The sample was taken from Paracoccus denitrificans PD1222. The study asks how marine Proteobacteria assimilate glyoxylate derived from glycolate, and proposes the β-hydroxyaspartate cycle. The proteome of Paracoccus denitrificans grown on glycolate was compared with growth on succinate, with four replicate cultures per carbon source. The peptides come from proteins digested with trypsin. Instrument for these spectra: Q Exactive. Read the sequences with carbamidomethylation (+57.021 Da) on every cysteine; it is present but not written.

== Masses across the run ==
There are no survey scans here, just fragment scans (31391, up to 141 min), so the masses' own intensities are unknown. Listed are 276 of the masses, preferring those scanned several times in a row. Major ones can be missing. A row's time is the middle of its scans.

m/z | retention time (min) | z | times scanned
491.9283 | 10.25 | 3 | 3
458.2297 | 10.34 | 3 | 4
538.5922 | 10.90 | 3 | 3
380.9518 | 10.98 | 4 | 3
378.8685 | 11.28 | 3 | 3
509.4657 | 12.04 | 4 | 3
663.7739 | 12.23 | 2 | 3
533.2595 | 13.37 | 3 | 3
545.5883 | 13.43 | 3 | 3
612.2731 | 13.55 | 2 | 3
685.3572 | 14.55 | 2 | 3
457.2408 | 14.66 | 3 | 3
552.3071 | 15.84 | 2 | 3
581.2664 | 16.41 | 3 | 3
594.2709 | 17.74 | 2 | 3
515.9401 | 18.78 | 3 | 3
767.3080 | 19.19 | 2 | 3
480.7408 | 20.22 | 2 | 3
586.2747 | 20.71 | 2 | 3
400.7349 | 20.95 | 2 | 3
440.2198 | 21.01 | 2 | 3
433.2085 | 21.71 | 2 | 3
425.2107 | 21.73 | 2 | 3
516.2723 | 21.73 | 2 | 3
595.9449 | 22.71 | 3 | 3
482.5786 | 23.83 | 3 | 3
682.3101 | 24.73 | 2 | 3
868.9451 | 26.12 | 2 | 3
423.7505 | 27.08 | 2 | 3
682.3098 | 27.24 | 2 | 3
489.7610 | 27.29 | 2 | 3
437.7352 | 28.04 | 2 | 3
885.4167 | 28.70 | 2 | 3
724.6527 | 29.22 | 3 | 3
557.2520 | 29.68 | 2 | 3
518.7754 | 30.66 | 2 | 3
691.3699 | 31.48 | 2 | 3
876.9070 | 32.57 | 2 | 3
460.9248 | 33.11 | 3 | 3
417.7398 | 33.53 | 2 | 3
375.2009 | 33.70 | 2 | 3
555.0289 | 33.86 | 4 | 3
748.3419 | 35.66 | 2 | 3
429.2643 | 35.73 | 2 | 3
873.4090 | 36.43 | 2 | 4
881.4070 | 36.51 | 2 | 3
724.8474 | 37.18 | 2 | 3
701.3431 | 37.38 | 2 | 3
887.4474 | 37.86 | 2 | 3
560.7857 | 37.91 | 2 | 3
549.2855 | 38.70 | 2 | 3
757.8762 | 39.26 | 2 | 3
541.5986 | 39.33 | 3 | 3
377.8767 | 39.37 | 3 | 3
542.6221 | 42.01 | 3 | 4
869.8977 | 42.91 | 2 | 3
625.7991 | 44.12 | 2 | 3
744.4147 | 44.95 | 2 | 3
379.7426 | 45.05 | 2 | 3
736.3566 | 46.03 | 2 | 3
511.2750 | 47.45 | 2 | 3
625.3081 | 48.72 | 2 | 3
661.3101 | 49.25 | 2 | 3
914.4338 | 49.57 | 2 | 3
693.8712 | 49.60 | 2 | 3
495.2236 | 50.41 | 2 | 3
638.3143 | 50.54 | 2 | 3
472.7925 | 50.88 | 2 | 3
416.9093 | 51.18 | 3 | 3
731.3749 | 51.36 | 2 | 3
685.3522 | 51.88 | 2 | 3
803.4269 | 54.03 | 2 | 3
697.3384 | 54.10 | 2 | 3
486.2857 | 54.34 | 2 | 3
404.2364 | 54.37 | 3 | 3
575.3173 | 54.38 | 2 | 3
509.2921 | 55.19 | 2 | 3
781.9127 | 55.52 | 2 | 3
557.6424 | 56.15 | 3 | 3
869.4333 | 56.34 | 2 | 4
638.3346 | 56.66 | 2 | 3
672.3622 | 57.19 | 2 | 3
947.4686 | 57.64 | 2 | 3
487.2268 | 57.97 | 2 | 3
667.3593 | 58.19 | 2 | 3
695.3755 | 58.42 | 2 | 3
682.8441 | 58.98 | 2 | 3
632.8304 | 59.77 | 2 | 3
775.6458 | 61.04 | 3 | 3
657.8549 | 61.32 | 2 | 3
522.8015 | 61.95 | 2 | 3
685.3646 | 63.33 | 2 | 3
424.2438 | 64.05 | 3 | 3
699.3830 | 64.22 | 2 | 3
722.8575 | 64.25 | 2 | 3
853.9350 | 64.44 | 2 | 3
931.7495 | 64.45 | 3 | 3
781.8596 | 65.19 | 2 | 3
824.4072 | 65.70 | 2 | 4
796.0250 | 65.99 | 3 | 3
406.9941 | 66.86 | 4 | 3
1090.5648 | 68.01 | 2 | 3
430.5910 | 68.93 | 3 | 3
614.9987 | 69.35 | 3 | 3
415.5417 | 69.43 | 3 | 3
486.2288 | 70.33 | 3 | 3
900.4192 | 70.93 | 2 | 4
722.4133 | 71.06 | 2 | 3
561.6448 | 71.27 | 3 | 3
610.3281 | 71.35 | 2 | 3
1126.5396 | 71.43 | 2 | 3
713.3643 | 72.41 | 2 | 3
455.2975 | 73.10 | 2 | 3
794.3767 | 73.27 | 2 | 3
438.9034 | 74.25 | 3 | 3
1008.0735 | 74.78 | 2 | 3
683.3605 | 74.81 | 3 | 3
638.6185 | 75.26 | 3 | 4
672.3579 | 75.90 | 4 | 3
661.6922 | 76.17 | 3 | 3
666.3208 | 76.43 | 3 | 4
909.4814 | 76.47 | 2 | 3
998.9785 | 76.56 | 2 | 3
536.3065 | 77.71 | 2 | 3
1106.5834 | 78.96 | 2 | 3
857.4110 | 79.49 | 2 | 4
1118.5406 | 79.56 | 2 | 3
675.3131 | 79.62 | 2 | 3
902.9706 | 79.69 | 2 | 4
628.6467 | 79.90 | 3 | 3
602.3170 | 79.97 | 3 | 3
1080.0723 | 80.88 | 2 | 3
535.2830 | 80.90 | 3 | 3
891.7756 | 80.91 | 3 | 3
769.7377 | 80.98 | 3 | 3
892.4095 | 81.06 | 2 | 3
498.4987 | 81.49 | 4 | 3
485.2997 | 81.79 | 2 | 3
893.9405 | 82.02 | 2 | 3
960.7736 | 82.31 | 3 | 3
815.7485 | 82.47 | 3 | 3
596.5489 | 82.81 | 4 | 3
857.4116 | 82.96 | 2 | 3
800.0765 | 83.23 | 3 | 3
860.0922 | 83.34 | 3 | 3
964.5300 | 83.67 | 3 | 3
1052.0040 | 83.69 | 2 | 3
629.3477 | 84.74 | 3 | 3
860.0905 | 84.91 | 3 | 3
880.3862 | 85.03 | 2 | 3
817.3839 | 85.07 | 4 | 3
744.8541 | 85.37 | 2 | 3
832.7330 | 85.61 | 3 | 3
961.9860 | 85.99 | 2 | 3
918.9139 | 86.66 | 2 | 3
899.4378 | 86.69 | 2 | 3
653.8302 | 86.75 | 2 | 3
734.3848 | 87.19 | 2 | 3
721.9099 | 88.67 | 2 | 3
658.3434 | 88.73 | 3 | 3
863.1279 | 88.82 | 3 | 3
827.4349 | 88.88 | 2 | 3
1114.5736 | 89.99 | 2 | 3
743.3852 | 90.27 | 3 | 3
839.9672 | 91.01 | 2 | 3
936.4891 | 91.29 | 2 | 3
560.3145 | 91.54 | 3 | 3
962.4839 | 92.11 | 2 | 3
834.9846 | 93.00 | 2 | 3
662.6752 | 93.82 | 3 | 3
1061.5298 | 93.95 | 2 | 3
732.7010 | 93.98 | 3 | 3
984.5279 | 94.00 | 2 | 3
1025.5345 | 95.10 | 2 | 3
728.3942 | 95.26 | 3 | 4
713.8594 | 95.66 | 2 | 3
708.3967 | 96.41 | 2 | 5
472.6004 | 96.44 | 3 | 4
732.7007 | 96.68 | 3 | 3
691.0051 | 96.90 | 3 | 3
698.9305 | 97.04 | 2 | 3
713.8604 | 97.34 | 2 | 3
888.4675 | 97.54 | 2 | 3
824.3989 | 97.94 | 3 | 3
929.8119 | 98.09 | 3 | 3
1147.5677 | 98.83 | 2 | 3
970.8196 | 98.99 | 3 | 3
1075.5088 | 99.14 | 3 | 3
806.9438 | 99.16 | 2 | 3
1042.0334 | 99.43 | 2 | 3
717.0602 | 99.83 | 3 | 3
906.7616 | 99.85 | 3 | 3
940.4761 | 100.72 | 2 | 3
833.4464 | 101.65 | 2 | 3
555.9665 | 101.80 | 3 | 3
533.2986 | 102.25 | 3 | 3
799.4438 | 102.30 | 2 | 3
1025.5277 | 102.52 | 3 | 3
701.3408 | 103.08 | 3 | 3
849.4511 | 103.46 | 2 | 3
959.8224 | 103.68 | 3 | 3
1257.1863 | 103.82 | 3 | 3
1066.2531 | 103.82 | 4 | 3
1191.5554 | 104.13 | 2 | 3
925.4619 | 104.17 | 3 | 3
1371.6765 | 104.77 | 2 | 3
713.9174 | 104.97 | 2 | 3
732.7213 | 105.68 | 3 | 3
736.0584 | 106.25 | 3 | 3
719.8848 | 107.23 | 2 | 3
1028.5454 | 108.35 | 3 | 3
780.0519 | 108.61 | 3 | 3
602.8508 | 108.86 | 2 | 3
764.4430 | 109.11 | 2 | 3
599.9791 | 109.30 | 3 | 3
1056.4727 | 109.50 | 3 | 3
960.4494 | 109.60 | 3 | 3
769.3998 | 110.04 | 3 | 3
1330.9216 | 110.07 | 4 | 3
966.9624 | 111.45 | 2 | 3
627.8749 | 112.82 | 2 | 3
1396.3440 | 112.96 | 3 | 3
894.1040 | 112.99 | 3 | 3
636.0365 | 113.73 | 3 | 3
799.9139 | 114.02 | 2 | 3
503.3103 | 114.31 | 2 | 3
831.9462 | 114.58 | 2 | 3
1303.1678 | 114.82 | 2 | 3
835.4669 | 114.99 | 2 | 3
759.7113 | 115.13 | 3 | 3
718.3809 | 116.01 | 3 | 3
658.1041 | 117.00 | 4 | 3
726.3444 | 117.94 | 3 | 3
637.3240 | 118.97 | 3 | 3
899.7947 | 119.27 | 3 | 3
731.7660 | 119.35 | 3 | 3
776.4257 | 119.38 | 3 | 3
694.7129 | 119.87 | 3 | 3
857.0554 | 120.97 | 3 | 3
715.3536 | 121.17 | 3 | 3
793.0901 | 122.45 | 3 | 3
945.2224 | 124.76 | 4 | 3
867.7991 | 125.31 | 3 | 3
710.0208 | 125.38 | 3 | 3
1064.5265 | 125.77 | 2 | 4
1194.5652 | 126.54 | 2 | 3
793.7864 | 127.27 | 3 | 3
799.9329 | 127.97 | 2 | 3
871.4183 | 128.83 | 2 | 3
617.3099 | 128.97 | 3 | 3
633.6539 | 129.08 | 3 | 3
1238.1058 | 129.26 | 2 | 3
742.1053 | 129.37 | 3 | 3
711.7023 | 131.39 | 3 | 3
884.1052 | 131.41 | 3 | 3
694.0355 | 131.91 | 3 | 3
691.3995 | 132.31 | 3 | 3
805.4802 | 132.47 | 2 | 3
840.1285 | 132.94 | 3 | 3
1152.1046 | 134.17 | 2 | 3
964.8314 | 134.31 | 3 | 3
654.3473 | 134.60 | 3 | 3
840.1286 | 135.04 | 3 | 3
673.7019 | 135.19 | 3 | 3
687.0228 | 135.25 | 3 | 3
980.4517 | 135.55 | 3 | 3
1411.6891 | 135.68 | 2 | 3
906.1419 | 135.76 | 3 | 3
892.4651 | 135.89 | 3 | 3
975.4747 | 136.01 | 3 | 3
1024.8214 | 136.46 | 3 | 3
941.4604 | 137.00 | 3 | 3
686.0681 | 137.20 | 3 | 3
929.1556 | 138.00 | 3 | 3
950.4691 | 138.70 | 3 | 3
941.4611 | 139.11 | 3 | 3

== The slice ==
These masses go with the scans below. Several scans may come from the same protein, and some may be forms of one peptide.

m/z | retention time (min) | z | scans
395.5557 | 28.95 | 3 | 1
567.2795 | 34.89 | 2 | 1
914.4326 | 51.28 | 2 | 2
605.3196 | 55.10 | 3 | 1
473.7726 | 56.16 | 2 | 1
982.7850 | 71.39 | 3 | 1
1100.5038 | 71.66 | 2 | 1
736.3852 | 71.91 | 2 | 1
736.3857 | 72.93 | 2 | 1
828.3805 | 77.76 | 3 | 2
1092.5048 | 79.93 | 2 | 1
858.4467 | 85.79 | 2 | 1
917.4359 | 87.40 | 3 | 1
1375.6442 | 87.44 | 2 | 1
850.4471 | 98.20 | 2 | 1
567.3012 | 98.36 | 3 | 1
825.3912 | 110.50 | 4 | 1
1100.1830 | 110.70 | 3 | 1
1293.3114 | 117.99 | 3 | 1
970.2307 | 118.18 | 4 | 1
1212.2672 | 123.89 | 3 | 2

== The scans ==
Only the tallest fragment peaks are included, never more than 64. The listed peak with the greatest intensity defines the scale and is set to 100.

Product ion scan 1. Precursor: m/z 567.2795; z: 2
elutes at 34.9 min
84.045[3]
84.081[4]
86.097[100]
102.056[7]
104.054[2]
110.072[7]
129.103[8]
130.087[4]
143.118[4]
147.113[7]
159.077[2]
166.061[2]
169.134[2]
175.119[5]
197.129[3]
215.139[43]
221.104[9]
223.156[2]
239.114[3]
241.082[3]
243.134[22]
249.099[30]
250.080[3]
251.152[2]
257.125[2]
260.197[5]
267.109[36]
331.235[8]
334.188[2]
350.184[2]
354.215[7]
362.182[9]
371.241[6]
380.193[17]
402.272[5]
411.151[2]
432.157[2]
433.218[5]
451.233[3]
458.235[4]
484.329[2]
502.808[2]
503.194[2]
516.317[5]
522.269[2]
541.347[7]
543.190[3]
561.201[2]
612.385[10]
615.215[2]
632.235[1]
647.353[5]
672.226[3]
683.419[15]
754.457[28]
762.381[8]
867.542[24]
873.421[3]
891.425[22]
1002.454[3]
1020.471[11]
Candidate sequences: {"IEEDMNAALK": 0.99}
From: DUF2125 domain-containing protein (Pden_2686, A1B5H9)
Matched peaks: 86.097 L/I immonium, 215.139 a2, 243.134 b2, 891.425 y8, 1020.471 y9, 762.381 y7, 331.235 y3, 129.103 y1-H2O, 102.056 E immonium, 147.113 y1, 402.272 y4, 260.197 y2, 516.317 y5, 647.353 y6, 130.087 y1-NH3, 84.081 K-NH3 immonium, 873.421 y8-H2O, 1002.454 y9-H2O, 84.045 E-H2O immonium, 257.125 internal NAA, 104.054 M immonium, 432.157 internal DMNA
Probably co-isolated: EHLAAAGIPVR (2+, m/z 567.33): 175.119 y1, 267.109 b2, 371.241 y3, 380.193 b3, 451.233 b4, 522.269 b5, 541.347 y5, 612.385 y6, 683.419 y7, 754.457 y8, 867.542 y9

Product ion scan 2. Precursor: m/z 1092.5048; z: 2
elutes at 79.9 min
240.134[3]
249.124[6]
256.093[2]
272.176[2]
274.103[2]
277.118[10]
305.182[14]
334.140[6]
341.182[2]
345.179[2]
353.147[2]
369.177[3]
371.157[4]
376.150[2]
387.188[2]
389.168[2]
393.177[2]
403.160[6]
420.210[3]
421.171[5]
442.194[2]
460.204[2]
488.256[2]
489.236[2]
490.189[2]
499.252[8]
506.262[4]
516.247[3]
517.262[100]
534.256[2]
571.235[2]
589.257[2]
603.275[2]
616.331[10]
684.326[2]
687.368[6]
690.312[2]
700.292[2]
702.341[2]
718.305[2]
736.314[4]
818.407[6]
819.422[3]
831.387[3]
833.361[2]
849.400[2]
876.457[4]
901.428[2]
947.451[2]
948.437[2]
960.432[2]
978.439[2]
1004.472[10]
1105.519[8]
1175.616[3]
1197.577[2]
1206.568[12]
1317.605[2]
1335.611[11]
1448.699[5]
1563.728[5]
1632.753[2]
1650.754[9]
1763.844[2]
Candidate sequences: {"FEGSLSDLETTGEMAVPDGTK": 0.99}
From: DUF2125 domain-containing protein (Pden_2686, A1B5H9)
Matched peaks: 517.262 y5, 305.182 y3, 1206.568 y12, 1335.611 y13, 616.331 y6, 1004.472 y10, 277.118 b2, 1650.754 y16, 499.252 y5-H2O, 1105.519 y11, 249.124 a2, 687.368 y7, 818.407 y8, 334.140 b3, 403.160 b4-H2O, 1563.728 y15, 421.171 b4, 1448.699 y14, 371.157 internal PDGT, 506.262 a5, 736.314 b7, 369.177 internal VPDG, 831.387 b8-H2O, 516.247 b5-H2O, 420.210 y4, 718.305 b7-H2O, 345.179 internal GSLS, 389.168 internal ETTG, 1317.605 y13-H2O, 256.093 internal EGS-H2O, 947.451 y9, 534.256 b5, 1763.844 y17, 849.400 b8, 960.432 b9-H2O, 274.103 internal EGS, 393.177 a4, 1632.753 y16-H2O, 978.439 b9, 387.188 internal EGSL, 603.275 b6-H2O

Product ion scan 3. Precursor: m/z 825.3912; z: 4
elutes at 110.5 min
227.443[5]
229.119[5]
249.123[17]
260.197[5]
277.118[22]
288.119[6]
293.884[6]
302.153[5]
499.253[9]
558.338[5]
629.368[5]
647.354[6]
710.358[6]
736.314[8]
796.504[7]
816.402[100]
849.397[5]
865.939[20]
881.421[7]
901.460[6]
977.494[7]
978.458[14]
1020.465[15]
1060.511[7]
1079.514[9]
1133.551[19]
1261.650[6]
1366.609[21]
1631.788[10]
Relative to scan 2, this peptide measures about 1114.54 Da heavier. The peaks in common include that scan's b2, b7 and b8. Shifted by that mass: that scan's y5 to 1631.788 (y15 here).
Candidate sequences: {"FEGSLSDLETTGEMAVPDGTKIEEDMNAALK": 0.90}
From: DUF2125 domain-containing protein (Pden_2686, A1B5H9)
Matched peaks: 816.402 y15 2+, 277.118 b2, 1366.609 b13, 865.939 y16 2+, 1133.551 y10, 249.123 a2, 1020.465 y9, 1631.788 y15, 499.253 internal PDGTK, 736.314 b7, 288.119 internal TGE, 901.460 y17 2+, 1261.650 y11, 710.358 y13 2+, 647.354 y6, 849.397 b8, 260.197 y2, 229.119 internal DL, 302.153 internal MAV

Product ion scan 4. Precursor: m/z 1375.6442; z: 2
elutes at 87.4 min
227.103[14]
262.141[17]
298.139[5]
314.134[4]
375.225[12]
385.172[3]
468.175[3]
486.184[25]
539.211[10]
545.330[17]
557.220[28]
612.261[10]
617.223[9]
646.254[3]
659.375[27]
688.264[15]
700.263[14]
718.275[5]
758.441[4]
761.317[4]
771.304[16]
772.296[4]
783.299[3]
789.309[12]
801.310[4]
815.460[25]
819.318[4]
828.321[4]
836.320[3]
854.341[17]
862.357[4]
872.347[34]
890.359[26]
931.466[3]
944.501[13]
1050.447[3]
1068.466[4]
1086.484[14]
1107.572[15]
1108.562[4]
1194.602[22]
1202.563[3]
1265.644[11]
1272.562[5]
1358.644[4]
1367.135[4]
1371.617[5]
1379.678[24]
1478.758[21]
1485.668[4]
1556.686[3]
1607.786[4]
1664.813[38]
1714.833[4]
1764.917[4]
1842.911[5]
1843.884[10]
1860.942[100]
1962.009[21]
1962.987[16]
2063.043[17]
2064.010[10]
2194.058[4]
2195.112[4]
Candidate sequences: {"APESGDMTTPVGEVNASYEGVNGLIDK": 0.99}
From: DUF2125 domain-containing protein (Pden_2686, A1B5H9)
Matched peaks: 1860.942 y18, 1664.813 y16, 872.347 b9-H2O, 557.220 b6, 659.375 y6, 890.359 b9, 486.184 internal PESGD, 815.460 y8, 1379.678 y13, 1194.602 y11, 1478.758 y14, 1962.009 y19, 262.141 y2, 545.330 y5, 2063.043 y20, 771.304 b8-H2O, 688.264 b7, 1107.572 y10, 1086.484 b11, 227.103 internal PE, 944.501 y9, 789.309 b8, 375.225 y3, 1265.644 y12, 539.211 b6-H2O, 1843.884 y18-NH3, 617.223 internal PESGDM, 1371.617 b14, 298.139 b3, 1272.562 b13, 1842.911 y18-H2O, 1607.786 y15, 2194.058 y21, 758.441 y7, 314.134 internal PES, 1068.466 b11-H2O, 1485.668 b15, 1367.135 precursor-NH3 2+, 761.317 a8, 1556.686 b16, 385.172 b4

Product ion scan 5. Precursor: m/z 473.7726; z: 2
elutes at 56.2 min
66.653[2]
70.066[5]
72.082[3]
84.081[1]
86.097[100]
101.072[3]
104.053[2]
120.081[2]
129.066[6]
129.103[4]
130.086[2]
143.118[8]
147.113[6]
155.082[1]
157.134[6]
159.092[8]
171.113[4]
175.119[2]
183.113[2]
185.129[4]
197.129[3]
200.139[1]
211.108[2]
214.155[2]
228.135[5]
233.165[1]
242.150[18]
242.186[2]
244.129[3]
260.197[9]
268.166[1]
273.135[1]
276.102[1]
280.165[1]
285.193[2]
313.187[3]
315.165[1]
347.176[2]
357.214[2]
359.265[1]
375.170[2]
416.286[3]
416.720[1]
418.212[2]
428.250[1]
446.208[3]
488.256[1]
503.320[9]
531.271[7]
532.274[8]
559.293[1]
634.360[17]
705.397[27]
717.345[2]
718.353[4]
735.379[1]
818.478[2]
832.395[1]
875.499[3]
Candidate sequences: {"AGLAMSGVLK": 0.99}
From: DUF2125 domain-containing protein (Pden_2686, A1B5H9)
Matched peaks: 86.097 L/I immonium, 705.397 y7, 242.150 b3, 634.360 y6, 260.197 y2, 503.320 y5, 143.118 internal GL-CO, 157.134 internal LA-CO, 147.113 y1, 129.066 b2, 185.129 internal LA, 129.103 y1-H2O, 171.113 internal GL, 416.286 y4, 72.082 V immonium, 875.499 y9, 244.129 internal SGV, 101.072 a2, 313.187 b4, 818.478 y8, 104.053 M immonium, 214.155 a3, 285.193 a4, 375.170 internal MSGV, 130.086 y1-NH3, 357.214 internal SGVL, 242.186 y2-H2O, 84.081 K-NH3 immonium, 276.102 internal MSG, 359.265 y3

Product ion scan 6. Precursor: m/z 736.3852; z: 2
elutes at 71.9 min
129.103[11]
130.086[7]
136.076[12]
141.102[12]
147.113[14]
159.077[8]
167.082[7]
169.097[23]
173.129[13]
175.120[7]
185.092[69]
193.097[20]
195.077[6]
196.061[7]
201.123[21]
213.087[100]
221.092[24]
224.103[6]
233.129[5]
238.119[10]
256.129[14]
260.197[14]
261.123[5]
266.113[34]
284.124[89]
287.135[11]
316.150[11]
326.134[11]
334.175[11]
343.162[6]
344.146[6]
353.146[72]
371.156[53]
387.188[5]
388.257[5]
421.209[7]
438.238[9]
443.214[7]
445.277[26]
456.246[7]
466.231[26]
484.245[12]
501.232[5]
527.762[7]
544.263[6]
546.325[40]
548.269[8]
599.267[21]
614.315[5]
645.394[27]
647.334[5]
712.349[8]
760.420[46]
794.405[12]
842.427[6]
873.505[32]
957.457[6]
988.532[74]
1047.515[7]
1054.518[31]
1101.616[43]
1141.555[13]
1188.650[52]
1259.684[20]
Candidate sequences: {"DPASLDIDVTGQIK": 0.99}
From: DUF2125 domain-containing protein (Pden_2686, A1B5H9)
Matched peaks: 213.087 b2, 284.124 b3, 988.532 y9, 353.146 b4-H2O, 185.092 a2, 371.156 b4, 1188.650 y11, 760.420 y7, 1101.616 y10, 546.325 y5, 266.113 b3-H2O, 873.505 y8, 645.394 y6, 445.277 y4, 466.231 b5-H2O, 169.097 internal PA, 599.267 b6, 201.123 internal SL, 1259.684 y12, 147.113 y1, 256.129 a3, 260.197 y2, 173.129 internal SL-CO, 484.245 b5, 141.102 internal PA-CO, 129.103 y1-H2O, 287.135 internal TGQ, 316.150 internal SLD, 159.077 internal AS, 712.349 b7, 130.086 y1-NH3, 456.246 a5, 443.214 internal DIDV, 343.162 a4, 344.146 internal DID, 195.077 b2-H2O, 388.257 y3, 387.188 internal ASLD

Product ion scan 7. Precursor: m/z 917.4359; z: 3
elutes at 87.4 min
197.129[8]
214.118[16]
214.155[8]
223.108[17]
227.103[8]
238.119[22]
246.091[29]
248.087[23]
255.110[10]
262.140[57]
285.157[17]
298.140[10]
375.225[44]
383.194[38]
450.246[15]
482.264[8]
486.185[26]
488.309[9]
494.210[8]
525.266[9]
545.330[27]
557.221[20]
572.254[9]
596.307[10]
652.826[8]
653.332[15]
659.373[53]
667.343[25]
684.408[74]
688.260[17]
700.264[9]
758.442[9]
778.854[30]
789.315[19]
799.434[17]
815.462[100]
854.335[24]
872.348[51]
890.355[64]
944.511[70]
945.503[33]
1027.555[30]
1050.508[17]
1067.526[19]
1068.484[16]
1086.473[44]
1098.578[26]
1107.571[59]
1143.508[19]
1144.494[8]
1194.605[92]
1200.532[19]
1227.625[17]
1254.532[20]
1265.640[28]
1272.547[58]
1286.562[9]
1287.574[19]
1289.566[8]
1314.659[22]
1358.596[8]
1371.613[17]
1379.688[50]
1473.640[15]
The same neutral mass as scan 4, in a different charge state and at about the same time. Shared peaks include scan 4's y6, y7, y8, y9, y10, y11, y12 and y13.
Candidate sequences: {"APESGDMTTPVGEVNASYEGVNGLIDK": 0.95}
From: DUF2125 domain-containing protein (Pden_2686, A1B5H9)
Matched peaks: 815.462 y8, 1194.605 y11, 944.511 y9, 890.355 b9, 1107.571 y10, 1272.547 b13, 262.140 y2, 659.373 y6, 872.348 b9-H2O, 1379.688 y13, 1086.473 b11, 375.225 y3, 383.194 internal PVGE, 1265.640 y12, 545.330 y5, 486.185 internal PESGD, 557.221 b6, 1254.532 b13-H2O, 789.315 b8, 1143.508 b12, 1371.613 b14, 688.260 b7, 285.157 internal VNA, 214.118 internal VN, 298.140 b3, 596.307 internal PVGEVN, 488.309 y4, 758.442 y7, 227.103 internal PE, 197.129 internal PV, 482.264 internal PVGEV

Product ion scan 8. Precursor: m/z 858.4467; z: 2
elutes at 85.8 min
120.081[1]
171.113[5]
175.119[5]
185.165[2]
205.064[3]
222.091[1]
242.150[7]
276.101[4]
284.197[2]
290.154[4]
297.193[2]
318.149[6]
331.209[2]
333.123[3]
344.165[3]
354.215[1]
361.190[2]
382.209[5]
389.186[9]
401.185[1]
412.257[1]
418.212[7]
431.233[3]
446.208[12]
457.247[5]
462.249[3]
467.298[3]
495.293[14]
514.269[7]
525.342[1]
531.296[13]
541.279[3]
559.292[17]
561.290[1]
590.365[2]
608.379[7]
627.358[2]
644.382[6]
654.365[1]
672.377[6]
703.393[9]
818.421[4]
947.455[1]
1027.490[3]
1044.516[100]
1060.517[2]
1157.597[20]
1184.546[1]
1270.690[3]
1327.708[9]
Candidate sequences: {"LGAM[Oxidation]GLIPEDQIMGVR": 0.99}
From: DUF2125 domain-containing protein (Pden_2686, A1B5H9)
Matched peaks: 1044.516 y9, 1157.597 y10, 559.292 b6, 495.293 b6-CH4SO, 531.296 a6, 446.208 b5, 1327.708 y12, 703.393 y6, 389.186 b4, 242.150 b3, 418.212 a5, 608.379 b7-CH4SO, 318.149 internal M[Oxidation]GL, 644.382 a7, 672.377 b7, 175.119 y1, 171.113 b2, 382.209 b5-CH4SO, 276.101 internal GAM[Oxidation], 818.421 y7, 541.279 b6-H2O, 333.123 internal GAM[Oxidation]G, 1270.690 y11, 462.249 y4, 431.233 internal M[Oxidation]GLI, 1027.490 y9-NH3, 205.064 internal M[Oxidation]G, 361.190 a4, 331.209 y3, 284.197 internal GLI, 654.365 b7-H2O, 947.455 y8

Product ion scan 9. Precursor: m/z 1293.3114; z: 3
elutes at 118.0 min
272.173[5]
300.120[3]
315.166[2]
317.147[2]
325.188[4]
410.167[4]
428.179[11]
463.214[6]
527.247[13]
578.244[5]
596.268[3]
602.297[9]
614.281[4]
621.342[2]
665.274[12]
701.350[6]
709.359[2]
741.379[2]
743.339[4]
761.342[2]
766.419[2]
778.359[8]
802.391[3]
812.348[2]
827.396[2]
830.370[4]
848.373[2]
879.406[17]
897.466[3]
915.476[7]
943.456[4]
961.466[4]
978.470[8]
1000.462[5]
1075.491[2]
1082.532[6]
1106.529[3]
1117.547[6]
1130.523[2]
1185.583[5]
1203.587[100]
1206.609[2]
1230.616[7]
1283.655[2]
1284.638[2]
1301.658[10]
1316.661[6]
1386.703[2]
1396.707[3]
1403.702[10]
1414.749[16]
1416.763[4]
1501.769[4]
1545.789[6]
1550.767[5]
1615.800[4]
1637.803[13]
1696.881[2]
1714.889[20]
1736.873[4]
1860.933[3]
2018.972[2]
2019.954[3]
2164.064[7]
Candidate sequences: {"DKAGDTLTLSDIAISGGVPDSQVSFSIPQVTLSDSGDGK": 0.99}
From: DUF2125 domain-containing protein (Pden_2686, A1B5H9)
Matched peaks: 1203.587 y12, 1714.889 b18, 879.406 y9, 1414.749 b14, 1637.803 y16, 527.247 internal PDSQV, 665.274 y7, 428.179 internal PDSQ, 1403.702 y14, 1301.658 b13, 602.297 y12 2+, 978.470 y10, 778.359 y8, 915.476 b9, 2164.064 y21, 1230.616 b12, 1316.661 y13, 701.350 b7, 1082.532 y21 2+, 463.214 y5, 1117.547 b11, 1550.767 y15, 1185.583 y12-H2O, 578.244 y6, 614.281 internal PDSQVS, 1736.873 y17, 1615.800 b17, 325.188 internal PQV, 1501.769 b15, 802.391 b8, 897.466 b9-H2O, 1106.529 y11, 300.120 internal PDS, 761.342 y8-NH3, 1284.638 b13-NH3, 1696.881 b18-H2O, 315.166 b3, 1386.703 b28 2+, 1283.655 b13-H2O

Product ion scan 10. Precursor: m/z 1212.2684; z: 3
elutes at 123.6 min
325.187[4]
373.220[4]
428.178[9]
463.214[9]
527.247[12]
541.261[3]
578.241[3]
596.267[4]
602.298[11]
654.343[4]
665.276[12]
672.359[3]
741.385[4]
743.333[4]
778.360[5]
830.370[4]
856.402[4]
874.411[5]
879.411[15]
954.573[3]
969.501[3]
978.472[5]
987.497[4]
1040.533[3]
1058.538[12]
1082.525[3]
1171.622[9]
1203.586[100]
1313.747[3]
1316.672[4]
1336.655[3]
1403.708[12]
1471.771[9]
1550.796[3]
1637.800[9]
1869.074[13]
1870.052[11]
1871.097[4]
Compared with scan 9, the neutral mass is about 243.13 Da lighter. The peaks in common include that scan's y10, y12, y12 2+, y13, y14, y15, y16 and y21 2+. Shifted by that mass: scan 9's b9 to 672.359 (b7 here), b11 to 874.411 (b9 here), b12 to 987.497 (b10 here), b13 to 1058.538 (b11 here), b14 to 1171.622 (b12 here).
Candidate sequences: {"AGDTLTLSDIAISGGVPDSQVSFSIPQVTLSDSGDGK": 0.90}
From: DUF2125 domain-containing protein (Pden_2686, A1B5H9)
Matched peaks: 1203.586 y12, 879.411 y9, 527.247 internal PDSQV, 1058.538 b11, 1403.708 y14, 665.276 y7, 602.298 y12 2+, 463.214 y5, 428.178 internal PDSQ, 1637.800 y16, 1471.771 b16, 1171.622 b12, 778.360 y8, 874.411 b9, 978.472 y10, 1316.672 y13, 741.385 b8-H2O, 654.343 b7-H2O, 987.497 b10, 325.187 internal PQV, 856.402 b9-H2O, 1040.533 b11-H2O, 969.501 b10-H2O, 1550.796 y15, 1082.525 y21 2+, 672.359 b7, 578.241 y6, 541.261 b6-H2O

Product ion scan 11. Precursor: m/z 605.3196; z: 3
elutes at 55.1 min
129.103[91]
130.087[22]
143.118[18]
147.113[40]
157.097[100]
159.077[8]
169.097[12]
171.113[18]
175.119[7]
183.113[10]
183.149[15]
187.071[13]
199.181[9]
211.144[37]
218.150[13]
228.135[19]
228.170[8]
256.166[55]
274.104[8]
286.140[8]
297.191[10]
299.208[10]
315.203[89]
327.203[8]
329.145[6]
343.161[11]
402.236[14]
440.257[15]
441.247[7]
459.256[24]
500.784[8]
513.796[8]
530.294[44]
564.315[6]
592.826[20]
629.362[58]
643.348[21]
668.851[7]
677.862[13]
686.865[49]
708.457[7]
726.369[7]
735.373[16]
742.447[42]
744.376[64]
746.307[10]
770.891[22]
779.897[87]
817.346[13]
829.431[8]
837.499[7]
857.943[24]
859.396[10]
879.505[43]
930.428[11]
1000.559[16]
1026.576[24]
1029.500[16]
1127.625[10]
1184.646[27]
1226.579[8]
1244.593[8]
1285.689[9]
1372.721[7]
Candidate sequences: {"VGVADSTGTFHIVAGSPAK": 0.99}
From: DUF2125 domain-containing protein (Pden_2686, A1B5H9)
Matched peaks: 157.097 b2, 129.103 a2, 315.203 y3, 779.897 y16 2+, 744.376 y15 2+, 629.362 y7, 256.166 b3, 686.865 y14 2+, 530.294 y6, 879.505 y9, 742.447 y8, 147.113 y1, 1184.646 y12, 1026.576 y10, 459.256 y5, 857.943 y18 2+, 770.891 y16-H2O 2+, 130.087 y1-NH3, 643.348 y13 2+, 592.826 y12 2+, 228.135 internal GVA, 143.118 internal VA-CO, 171.113 internal VA, 735.373 y15-H2O 2+, 440.257 y9 2+, 402.236 y4, 218.150 y2, 187.071 internal AD, 677.862 y14-H2O 2+, 169.097 internal PA, 343.161 internal GVAD, 299.208 a4, 297.191 y3-H2O, 1127.625 y11, 1285.689 y13, 829.431 y17 2+, 286.140 internal VAD, 159.077 internal TG, 327.203 b4, 228.170 a3, 513.796 y10 2+, 274.104 internal ADS, 1372.721 y14, 441.247 y5-H2O, 564.315 y11 2+

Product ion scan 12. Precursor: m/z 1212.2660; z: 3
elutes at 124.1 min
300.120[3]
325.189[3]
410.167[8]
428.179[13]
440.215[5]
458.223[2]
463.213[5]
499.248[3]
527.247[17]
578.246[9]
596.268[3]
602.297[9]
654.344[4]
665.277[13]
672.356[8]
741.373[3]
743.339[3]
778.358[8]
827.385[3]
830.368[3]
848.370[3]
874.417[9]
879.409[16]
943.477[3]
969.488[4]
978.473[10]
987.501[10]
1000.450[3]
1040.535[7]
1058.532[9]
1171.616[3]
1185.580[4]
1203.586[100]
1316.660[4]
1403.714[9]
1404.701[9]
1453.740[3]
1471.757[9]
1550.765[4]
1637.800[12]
The same precursor as scan 10. Shared peaks include scan 10's y9, y10, y12, y12 2+, y13, y14, y15 and y16.
Candidate sequences: {"AGDTLTLSDIAISGGVPDSQVSFSIPQVTLSDSGDGK": 0.99}
From: DUF2125 domain-containing protein (Pden_2686, A1B5H9)
Matched peaks: 1203.586 y12, 527.247 internal PDSQV, 879.409 y9, 665.277 y7, 428.179 internal PDSQ, 1637.800 y16, 978.473 y10, 987.501 b10, 602.297 y12 2+, 1058.532 b11, 1403.714 y14, 578.246 y6, 874.417 b9, 1471.757 b16, 672.356 b7, 778.358 y8, 1040.535 b11-H2O, 440.215 b5-H2O, 463.213 y5, 1185.580 y12-H2O, 654.344 b7-H2O, 1316.660 y13, 969.488 b10-H2O, 1550.765 y15, 1171.616 b12, 1453.740 b16-H2O, 300.120 internal PDS, 325.189 internal PQV, 741.373 b8-H2O, 458.223 b5

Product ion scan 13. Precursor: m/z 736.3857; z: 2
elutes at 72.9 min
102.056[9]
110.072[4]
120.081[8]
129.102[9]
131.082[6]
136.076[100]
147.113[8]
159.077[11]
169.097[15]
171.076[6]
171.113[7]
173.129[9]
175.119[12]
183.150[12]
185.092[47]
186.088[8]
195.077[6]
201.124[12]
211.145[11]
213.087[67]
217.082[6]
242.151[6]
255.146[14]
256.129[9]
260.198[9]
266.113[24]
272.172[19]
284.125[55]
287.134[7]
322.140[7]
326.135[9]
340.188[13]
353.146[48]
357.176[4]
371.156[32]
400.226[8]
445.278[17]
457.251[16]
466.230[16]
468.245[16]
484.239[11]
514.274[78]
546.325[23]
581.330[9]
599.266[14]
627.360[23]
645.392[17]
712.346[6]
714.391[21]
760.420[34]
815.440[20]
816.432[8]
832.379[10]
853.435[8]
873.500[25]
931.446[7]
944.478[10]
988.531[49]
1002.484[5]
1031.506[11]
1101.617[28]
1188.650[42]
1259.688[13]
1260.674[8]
Same precursor as scan 6. The peaks in common include that scan's y5, y6, y7, y8, y9, y10, y11 and y12.
Candidate sequences: {"DPASLDIDVTGQIK": 0.99}
From: DUF2125 domain-containing protein (Pden_2686, A1B5H9)
Matched peaks: 213.087 b2, 284.125 b3, 988.531 y9, 353.146 b4-H2O, 185.092 a2, 1188.650 y11, 760.420 y7, 371.156 b4, 1101.617 y10, 873.500 y8, 266.113 b3-H2O, 546.325 y5, 445.278 y4, 645.392 y6, 466.230 b5-H2O, 169.097 internal PA, 599.266 b6, 1259.688 y12, 201.124 internal SL, 159.077 internal AS, 484.239 b5, 173.129 internal SL-CO, 256.129 a3, 129.102 y1-H2O, 260.198 y2, 147.113 y1, 186.088 internal GQ, 287.134 internal TGQ, 242.151 internal QI, 131.082 internal AS-CO, 712.346 b7, 195.077 b2-H2O

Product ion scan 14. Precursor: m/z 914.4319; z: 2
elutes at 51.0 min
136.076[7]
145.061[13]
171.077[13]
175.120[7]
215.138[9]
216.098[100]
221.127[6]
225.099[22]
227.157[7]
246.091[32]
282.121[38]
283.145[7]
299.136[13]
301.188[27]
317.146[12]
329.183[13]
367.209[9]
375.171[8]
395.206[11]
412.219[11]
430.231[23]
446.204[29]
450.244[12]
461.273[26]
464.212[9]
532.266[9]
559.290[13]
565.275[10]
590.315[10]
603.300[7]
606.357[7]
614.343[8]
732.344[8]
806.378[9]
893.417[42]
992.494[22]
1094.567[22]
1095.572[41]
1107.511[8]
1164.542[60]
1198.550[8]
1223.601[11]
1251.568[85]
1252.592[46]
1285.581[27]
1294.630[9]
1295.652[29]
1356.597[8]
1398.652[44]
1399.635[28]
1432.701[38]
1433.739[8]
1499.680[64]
Candidate sequences: {"SGAITFSGDVSSEEGGTVK": 0.99}
From: DUF2125 domain-containing protein (Pden_2686, A1B5H9)
Matched peaks: 216.098 b3, 1251.568 y13, 1499.680 y15, 1164.542 y12, 1398.652 y14, 893.417 y9, 301.188 a4, 461.273 y5, 430.231 b5, 992.494 y10, 145.061 b2, 329.183 b4, 559.290 b6-H2O, 412.219 b5-H2O, 590.315 y6, 215.138 internal IT, 806.378 y8, 1107.511 y11
Probably co-isolated: SHGIHAEPTTMGLTFAR (2+, m/z 913.46): 175.120 y1, 225.099 b2, 282.121 b3, 395.206 b4, 532.266 b5, 603.300 b6, 732.344 b7, 1094.567 y10

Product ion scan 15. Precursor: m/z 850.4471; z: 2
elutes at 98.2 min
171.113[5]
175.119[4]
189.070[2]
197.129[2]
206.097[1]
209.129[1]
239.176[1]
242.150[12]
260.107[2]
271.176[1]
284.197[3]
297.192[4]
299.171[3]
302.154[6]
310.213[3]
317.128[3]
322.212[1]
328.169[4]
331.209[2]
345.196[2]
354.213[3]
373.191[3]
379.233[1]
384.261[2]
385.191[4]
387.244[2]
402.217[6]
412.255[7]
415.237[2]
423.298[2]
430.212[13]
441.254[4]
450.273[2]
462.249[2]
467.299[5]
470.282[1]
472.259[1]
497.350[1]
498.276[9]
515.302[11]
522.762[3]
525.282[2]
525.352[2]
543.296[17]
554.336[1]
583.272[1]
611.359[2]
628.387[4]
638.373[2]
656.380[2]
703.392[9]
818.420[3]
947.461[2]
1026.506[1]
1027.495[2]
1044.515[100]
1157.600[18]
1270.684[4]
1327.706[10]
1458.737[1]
Against scan 8, the neutral mass is about 16.00 Da lighter. Recurring here: scan 8's y4, y6, y7, y8, y9, y10, y11 and y12. Moved by the same mass: scan 8's b4 to 373.191, b5 to 430.212, b6 to 543.296, b7 to 656.380.
Candidate sequences: {"LGAMGLIPEDQIMGVR": 0.99}
From: DUF2125 domain-containing protein (Pden_2686, A1B5H9)
Matched peaks: 1044.515 y9, 1157.600 y10, 543.296 b6, 430.212 b5, 242.150 b3, 515.302 a6, 1327.706 y12, 703.392 y6, 402.217 a5, 302.154 internal MGL, 171.113 b2, 1270.684 y11, 628.387 a7, 175.119 y1, 373.191 b4, 317.128 internal GAMG, 818.420 y7, 284.197 internal GLI, 522.762 y9 2+, 260.107 internal GAM, 656.380 b7, 345.196 a4, 462.249 y4, 638.373 b7-H2O, 415.237 internal MGLI, 947.461 y8, 331.209 y3, 1027.495 y9-NH3, 525.282 b6-H2O, 189.070 internal MG, 583.272 internal PEDQI, 1458.737 y13, 1026.506 y9-H2O

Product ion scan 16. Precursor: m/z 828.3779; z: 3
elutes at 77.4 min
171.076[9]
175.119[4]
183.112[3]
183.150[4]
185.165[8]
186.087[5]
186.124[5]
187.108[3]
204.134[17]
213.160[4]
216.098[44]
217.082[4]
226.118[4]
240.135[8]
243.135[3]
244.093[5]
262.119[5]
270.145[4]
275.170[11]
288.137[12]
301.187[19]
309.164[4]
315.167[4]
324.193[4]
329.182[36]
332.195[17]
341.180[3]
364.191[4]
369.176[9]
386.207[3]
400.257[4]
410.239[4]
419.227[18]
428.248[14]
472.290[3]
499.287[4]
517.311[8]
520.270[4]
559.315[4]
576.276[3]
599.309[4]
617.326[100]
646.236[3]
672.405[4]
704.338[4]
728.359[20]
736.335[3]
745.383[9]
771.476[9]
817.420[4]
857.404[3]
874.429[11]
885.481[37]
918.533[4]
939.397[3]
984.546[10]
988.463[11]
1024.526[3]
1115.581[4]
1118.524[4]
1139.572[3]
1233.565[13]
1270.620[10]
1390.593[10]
Candidate sequences: {"SGALVANFDFAGTDENEQPTSGAGK": 0.90}
From: DUF2125 domain-containing protein (Pden_2686, A1B5H9)
Matched peaks: 617.326 y7, 216.098 b3, 329.182 b4, 728.359 y8-NH3, 301.187 a4, 419.227 y5, 204.134 y2, 332.195 y4, 428.248 b5, 874.429 y9, 275.170 y3, 988.463 y10, 1390.593 y14, 745.383 y8, 185.165 internal LV-CO, 262.119 internal NF, 186.124 y2-H2O, 244.093 internal EN, 186.087 internal AN, 499.287 b6, 309.164 y7 2+, 520.270 y6, 213.160 internal LV, 410.239 b5-H2O, 400.257 a5, 364.191 y8-H2O 2+, 599.309 y7-H2O, 315.167 y4-NH3, 226.118 internal QP, 187.108 y2-NH3, 857.404 b9-H2O
Probably co-isolated: DTGGPIMVPVGDATLGR (2+, m/z 828.43): 175.119 y1, 217.082 b2, 517.311 y5, 885.481 y9, 984.546 y10, 1115.581 y11

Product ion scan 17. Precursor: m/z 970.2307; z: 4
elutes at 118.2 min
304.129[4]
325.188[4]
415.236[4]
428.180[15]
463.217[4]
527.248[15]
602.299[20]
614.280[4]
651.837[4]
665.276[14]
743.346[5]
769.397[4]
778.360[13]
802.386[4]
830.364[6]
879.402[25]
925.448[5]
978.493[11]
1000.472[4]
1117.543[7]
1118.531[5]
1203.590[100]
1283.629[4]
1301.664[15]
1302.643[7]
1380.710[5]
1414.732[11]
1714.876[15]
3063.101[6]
The same neutral mass as scan 9, at another charge and at about the same time. Recurring here: scan 9's b13, b18, y5, y7, y8, y9, y12 and y12 2+.
Candidate sequences: {"DKAGDTLTLSDIAISGGVPDSQVSFSIPQVTLSDSGDGK": 0.90}
From: DUF2125 domain-containing protein (Pden_2686, A1B5H9)
Matched peaks: 1203.590 y12, 879.402 y9, 602.299 y12 2+, 428.180 internal PDSQ, 1301.664 b13, 1714.876 b18, 527.248 internal PDSQV, 665.276 y7, 778.360 y8, 1117.543 b11, 614.280 internal PDSQVS, 325.188 internal PQV, 463.217 y5

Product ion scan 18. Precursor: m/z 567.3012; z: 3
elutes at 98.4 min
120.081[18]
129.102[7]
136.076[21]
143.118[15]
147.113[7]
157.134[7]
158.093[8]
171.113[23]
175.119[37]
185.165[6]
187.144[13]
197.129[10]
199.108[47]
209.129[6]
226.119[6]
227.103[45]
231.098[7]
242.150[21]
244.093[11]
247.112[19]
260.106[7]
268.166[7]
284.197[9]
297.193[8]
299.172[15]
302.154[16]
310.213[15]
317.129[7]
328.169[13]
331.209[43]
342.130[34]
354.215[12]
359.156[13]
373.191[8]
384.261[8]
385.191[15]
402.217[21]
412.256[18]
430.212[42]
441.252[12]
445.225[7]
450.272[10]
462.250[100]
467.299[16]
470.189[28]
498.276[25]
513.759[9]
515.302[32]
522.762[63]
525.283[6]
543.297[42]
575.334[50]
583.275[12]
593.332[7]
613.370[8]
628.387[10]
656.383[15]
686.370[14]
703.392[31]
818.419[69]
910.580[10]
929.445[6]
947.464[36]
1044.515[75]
The same neutral mass as scan 15, at another charge and at about the same time. The peaks in common include that scan's y1, y3, y4, y6, y7, y8, y9 and y9 2+.
Candidate sequences: {"LGAMGLIPEDQIMGVR": 0.99}
From: DUF2125 domain-containing protein (Pden_2686, A1B5H9)
Matched peaks: 462.250 y4, 1044.515 y9, 818.419 y7, 522.762 y9 2+, 575.334 y5, 199.108 internal PE-CO, 227.103 internal PE, 331.209 y3, 430.212 b5, 543.297 b6, 175.119 y1, 947.464 y8, 342.130 internal PED, 515.302 a6, 703.392 y6, 470.189 internal PEDQ, 171.113 b2, 402.217 a5, 242.150 b3, 302.154 internal MGL, 143.118 a2, 656.383 b7, 686.370 y6-NH3, 583.275 internal PEDQI, 244.093 internal DQ, 628.387 a7, 284.197 internal GLI, 513.759 y9-H2O 2+, 373.191 b4, 158.093 y1-NH3, 445.225 y4-NH3, 317.129 internal GAMG, 260.106 internal GAM, 929.445 y8-H2O, 525.283 b6-H2O

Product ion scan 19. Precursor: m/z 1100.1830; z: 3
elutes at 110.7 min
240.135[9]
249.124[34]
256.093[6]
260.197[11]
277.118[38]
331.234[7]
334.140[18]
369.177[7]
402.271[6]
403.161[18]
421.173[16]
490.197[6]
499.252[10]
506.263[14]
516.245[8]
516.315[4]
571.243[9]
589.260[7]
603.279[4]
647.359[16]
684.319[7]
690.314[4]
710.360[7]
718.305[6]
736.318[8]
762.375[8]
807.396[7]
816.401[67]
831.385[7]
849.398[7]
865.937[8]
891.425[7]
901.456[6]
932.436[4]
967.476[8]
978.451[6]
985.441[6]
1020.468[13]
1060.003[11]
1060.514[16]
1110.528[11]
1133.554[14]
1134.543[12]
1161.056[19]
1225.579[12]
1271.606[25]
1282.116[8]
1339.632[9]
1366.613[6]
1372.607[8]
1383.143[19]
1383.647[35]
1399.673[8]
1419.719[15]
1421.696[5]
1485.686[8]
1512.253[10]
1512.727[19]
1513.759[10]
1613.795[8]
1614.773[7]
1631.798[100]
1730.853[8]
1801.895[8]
Same neutral mass as scan 3, at another charge and at about the same time. Shared peaks include scan 3's y6, y9, y10, y13 2+, y15, y15 2+, y16 2+ and y17 2+.
Candidate sequences: {"FEGSLSDLETTGEMAVPDGTKIEEDMNAALK": 0.99}
From: DUF2125 domain-containing protein (Pden_2686, A1B5H9)
Matched peaks: 1631.798 y15, 816.401 y15 2+, 277.118 b2, 1383.647 y26 2+ M+1, 249.124 a2, 1161.056 y22 2+, 1383.143 y26 2+, 334.140 b3, 403.161 b4-H2O, 1060.514 y20 2+ M+1, 421.173 b4, 647.359 y6, 1419.719 y13, 1133.554 y10, 1020.468 y9, 1225.579 y23 2+, 260.197 y2, 1060.003 y20 2+, 1110.528 y21 2+, 499.252 internal PDGTK, 1339.632 y25 2+, 516.245 b5-H2O, 736.318 b7, 1730.853 y16, 1801.895 y17, 865.937 y16 2+, 762.375 y7, 1282.116 y24 2+, 1613.795 y15-H2O, 1614.773 y15-NH3, 369.177 internal VPDG, 891.425 y8, 710.360 y13 2+, 807.396 y15-H2O 2+, 331.234 y3, 831.385 b8-H2O, 849.398 b8, 718.305 b7-H2O, 1366.613 b13, 901.456 y17 2+, 402.271 y4, 978.451 b9, 603.279 b6-H2O, 516.315 y5

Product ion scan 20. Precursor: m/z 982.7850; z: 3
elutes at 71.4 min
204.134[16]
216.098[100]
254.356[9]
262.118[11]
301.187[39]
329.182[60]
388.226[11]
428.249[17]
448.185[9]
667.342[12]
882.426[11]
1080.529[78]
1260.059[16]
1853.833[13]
Relative to scan 16, the neutral mass is about 463.22 Da heavier. Recurring here: that scan's b3, b4, b5 and y2. Moved by the same mass: scan 16's y7 to 1080.529 (y11 here), y14 to 1853.833 (y18 here).
Candidate sequences: {"SGALVANFDFAGTDENEQPTSGAGKYDGK": 0.90}
From: DUF2125 domain-containing protein (Pden_2686, A1B5H9)
Matched peaks: 216.098 b3, 1080.529 y11, 329.182 b4, 301.187 a4, 428.249 b5, 204.134 y2, 1260.059 y24 2+, 1853.833 y18, 667.342 y6, 882.426 y9, 262.118 internal NF, 448.185 internal ANFD

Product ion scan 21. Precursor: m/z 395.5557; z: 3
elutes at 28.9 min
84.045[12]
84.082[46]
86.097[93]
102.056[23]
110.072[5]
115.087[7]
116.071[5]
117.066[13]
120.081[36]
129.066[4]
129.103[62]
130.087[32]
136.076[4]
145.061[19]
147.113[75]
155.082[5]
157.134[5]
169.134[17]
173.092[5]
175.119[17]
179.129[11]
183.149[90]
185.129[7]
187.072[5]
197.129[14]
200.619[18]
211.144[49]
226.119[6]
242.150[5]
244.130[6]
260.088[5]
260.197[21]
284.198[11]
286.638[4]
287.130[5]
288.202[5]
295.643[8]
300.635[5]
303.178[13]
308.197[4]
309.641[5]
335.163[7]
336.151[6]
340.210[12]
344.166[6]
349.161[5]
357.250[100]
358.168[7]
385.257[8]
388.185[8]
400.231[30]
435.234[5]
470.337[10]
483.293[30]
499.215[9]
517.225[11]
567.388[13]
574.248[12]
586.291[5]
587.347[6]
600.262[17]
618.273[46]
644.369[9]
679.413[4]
Candidate sequences: {"SGDKETPLPIK": 0.99}
From: DUF2125 domain-containing protein (Pden_2686, A1B5H9)
Matched peaks: 357.250 y3, 86.097 L/I immonium, 183.149 internal PL-CO, 147.113 y1, 129.103 y1-H2O, 211.144 internal PL, 618.273 b6, 84.082 K-NH3 immonium, 130.087 y1-NH3, 102.056 E immonium, 260.197 y2, 145.061 b2, 600.262 b6-H2O, 567.388 y5, 117.066 a2, 84.045 E-H2O immonium, 284.198 y5 2+, 517.225 b5, 179.129 y3 2+, 470.337 y4, 499.215 b5-H2O, 388.185 b4, 358.168 b7 2+, 244.130 internal DK, 349.161 b7-H2O 2+, 260.088 b3, 309.641 b6 2+, 300.635 b6-H2O 2+, 308.197 internal PLP

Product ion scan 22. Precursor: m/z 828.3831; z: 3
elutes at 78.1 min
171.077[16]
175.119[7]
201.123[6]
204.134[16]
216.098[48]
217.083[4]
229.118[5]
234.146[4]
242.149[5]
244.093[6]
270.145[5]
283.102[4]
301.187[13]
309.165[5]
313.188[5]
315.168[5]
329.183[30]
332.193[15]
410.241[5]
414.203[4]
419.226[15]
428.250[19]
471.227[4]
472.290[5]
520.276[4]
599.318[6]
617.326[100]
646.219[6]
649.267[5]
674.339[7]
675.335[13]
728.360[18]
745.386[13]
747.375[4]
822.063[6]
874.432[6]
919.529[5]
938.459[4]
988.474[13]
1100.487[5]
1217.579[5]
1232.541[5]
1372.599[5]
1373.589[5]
The same precursor as scan 16. The peaks in common include that scan's y4, y5, y6, y7, y7 2+, y8, y9 and y10.
Candidate sequences: {"SGALVANFDFAGTDENEQPTSGAGK": 0.99}
From: DUF2125 domain-containing protein (Pden_2686, A1B5H9)
Matched peaks: 617.326 y7, 216.098 b3, 329.183 b4, 428.250 b5, 728.360 y8-NH3, 204.134 y2, 419.226 y5, 332.193 y4, 301.187 a4, 745.386 y8, 988.474 y10, 599.318 y7-H2O, 244.093 internal EN, 874.432 y9, 1373.589 y14-NH3, 1100.487 y11-NH3, 242.149 internal GAL, 1372.599 y14-H2O, 410.241 b5-H2O, 315.168 y4-NH3, 1232.541 y12, 309.165 y7 2+, 520.276 y6, 217.083 internal TD

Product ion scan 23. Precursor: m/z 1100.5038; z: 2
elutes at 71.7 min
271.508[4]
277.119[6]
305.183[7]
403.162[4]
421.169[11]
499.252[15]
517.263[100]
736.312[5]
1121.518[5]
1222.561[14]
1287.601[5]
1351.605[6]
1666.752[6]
Against scan 2, this peptide measures about 16.00 Da heavier. Shared peaks include scan 2's b2, b4, b7, y3 and y5. Shifted by that mass: scan 2's y11 to 1121.518, y12 to 1222.561, y13 to 1351.605, y16 to 1666.752.
Candidate sequences: {"FEGSLSDLETTGEM[Oxidation]AVPDGTK": 0.90}
From: DUF2125 domain-containing protein (Pden_2686, A1B5H9)
Matched peaks: 517.263 y5, 499.252 y5-H2O, 1222.561 y12, 421.169 b4, 305.183 y3, 1666.752 y16, 277.119 b2, 1351.605 y13, 1287.601 y13-CH4SO, 736.312 b7, 1121.518 y11, 403.162 b4-H2O

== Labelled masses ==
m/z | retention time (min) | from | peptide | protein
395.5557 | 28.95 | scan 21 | SGDKETPLPIK | DUF2125 domain-containing protein (A1B5H9)
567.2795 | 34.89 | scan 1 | IEEDMNAALK | DUF2125 domain-containing protein (A1B5H9)
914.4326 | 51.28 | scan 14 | SGAITFSGDVSSEEGGTVK | DUF2125 domain-containing protein (A1B5H9)
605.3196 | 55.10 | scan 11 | VGVADSTGTFHIVAGSPAK | DUF2125 domain-containing protein (A1B5H9)
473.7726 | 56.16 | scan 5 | AGLAMSGVLK | DUF2125 domain-containing protein (A1B5H9)
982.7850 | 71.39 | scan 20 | SGALVANFDFAGTDENEQPTSGAGKYDGK | DUF2125 domain-containing protein (A1B5H9)
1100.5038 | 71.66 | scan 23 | FEGSLSDLETTGEM[Oxidation]AVPDGTK | DUF2125 domain-containing protein (A1B5H9)
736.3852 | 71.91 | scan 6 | DPASLDIDVTGQIK | DUF2125 domain-containing protein (A1B5H9)
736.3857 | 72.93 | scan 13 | DPASLDIDVTGQIK | DUF2125 domain-containing protein (A1B5H9)
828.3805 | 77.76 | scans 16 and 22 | SGALVANFDFAGTDENEQPTSGAGK | DUF2125 domain-containing protein (A1B5H9)
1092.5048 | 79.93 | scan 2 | FEGSLSDLETTGEMAVPDGTK | DUF2125 domain-containing protein (A1B5H9)
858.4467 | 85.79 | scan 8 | LGAM[Oxidation]GLIPEDQIMGVR | DUF2125 domain-containing protein (A1B5H9)
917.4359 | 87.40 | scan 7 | APESGDMTTPVGEVNASYEGVNGLIDK | DUF2125 domain-containing protein (A1B5H9)
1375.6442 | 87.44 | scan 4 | APESGDMTTPVGEVNASYEGVNGLIDK | DUF2125 domain-containing protein (A1B5H9)
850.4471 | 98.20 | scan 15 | LGAMGLIPEDQIMGVR | DUF2125 domain-containing protein (A1B5H9)
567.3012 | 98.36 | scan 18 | LGAMGLIPEDQIMGVR | DUF2125 domain-containing protein (A1B5H9)
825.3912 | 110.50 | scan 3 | FEGSLSDLETTGEMAVPDGTKIEEDMNAALK | DUF2125 domain-containing protein (A1B5H9)
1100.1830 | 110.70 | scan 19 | FEGSLSDLETTGEMAVPDGTKIEEDMNAALK | DUF2125 domain-containing protein (A1B5H9)
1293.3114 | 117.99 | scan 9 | DKAGDTLTLSDIAISGGVPDSQVSFSIPQVTLSDSGDGK | DUF2125 domain-containing protein (A1B5H9)
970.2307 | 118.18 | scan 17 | DKAGDTLTLSDIAISGGVPDSQVSFSIPQVTLSDSGDGK | DUF2125 domain-containing protein (A1B5H9)
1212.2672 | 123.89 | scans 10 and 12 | AGDTLTLSDIAISGGVPDSQVSFSIPQVTLSDSGDGK | DUF2125 domain-containing protein (A1B5H9)

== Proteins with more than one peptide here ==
- Scans 1, 2, 3, 4, 5, 6, 7, 8, 9, 10, 11, 12, 13, 14, 15, 16, 17, 18, 19, 20, 21, 22 and 23: 14 peptides of DUF2125 domain-containing protein (Pden_2686, A1B5H9). These scans cover residues 49-87, 150-179, 186-274, 361-374 and 437-479 of its 516 residues.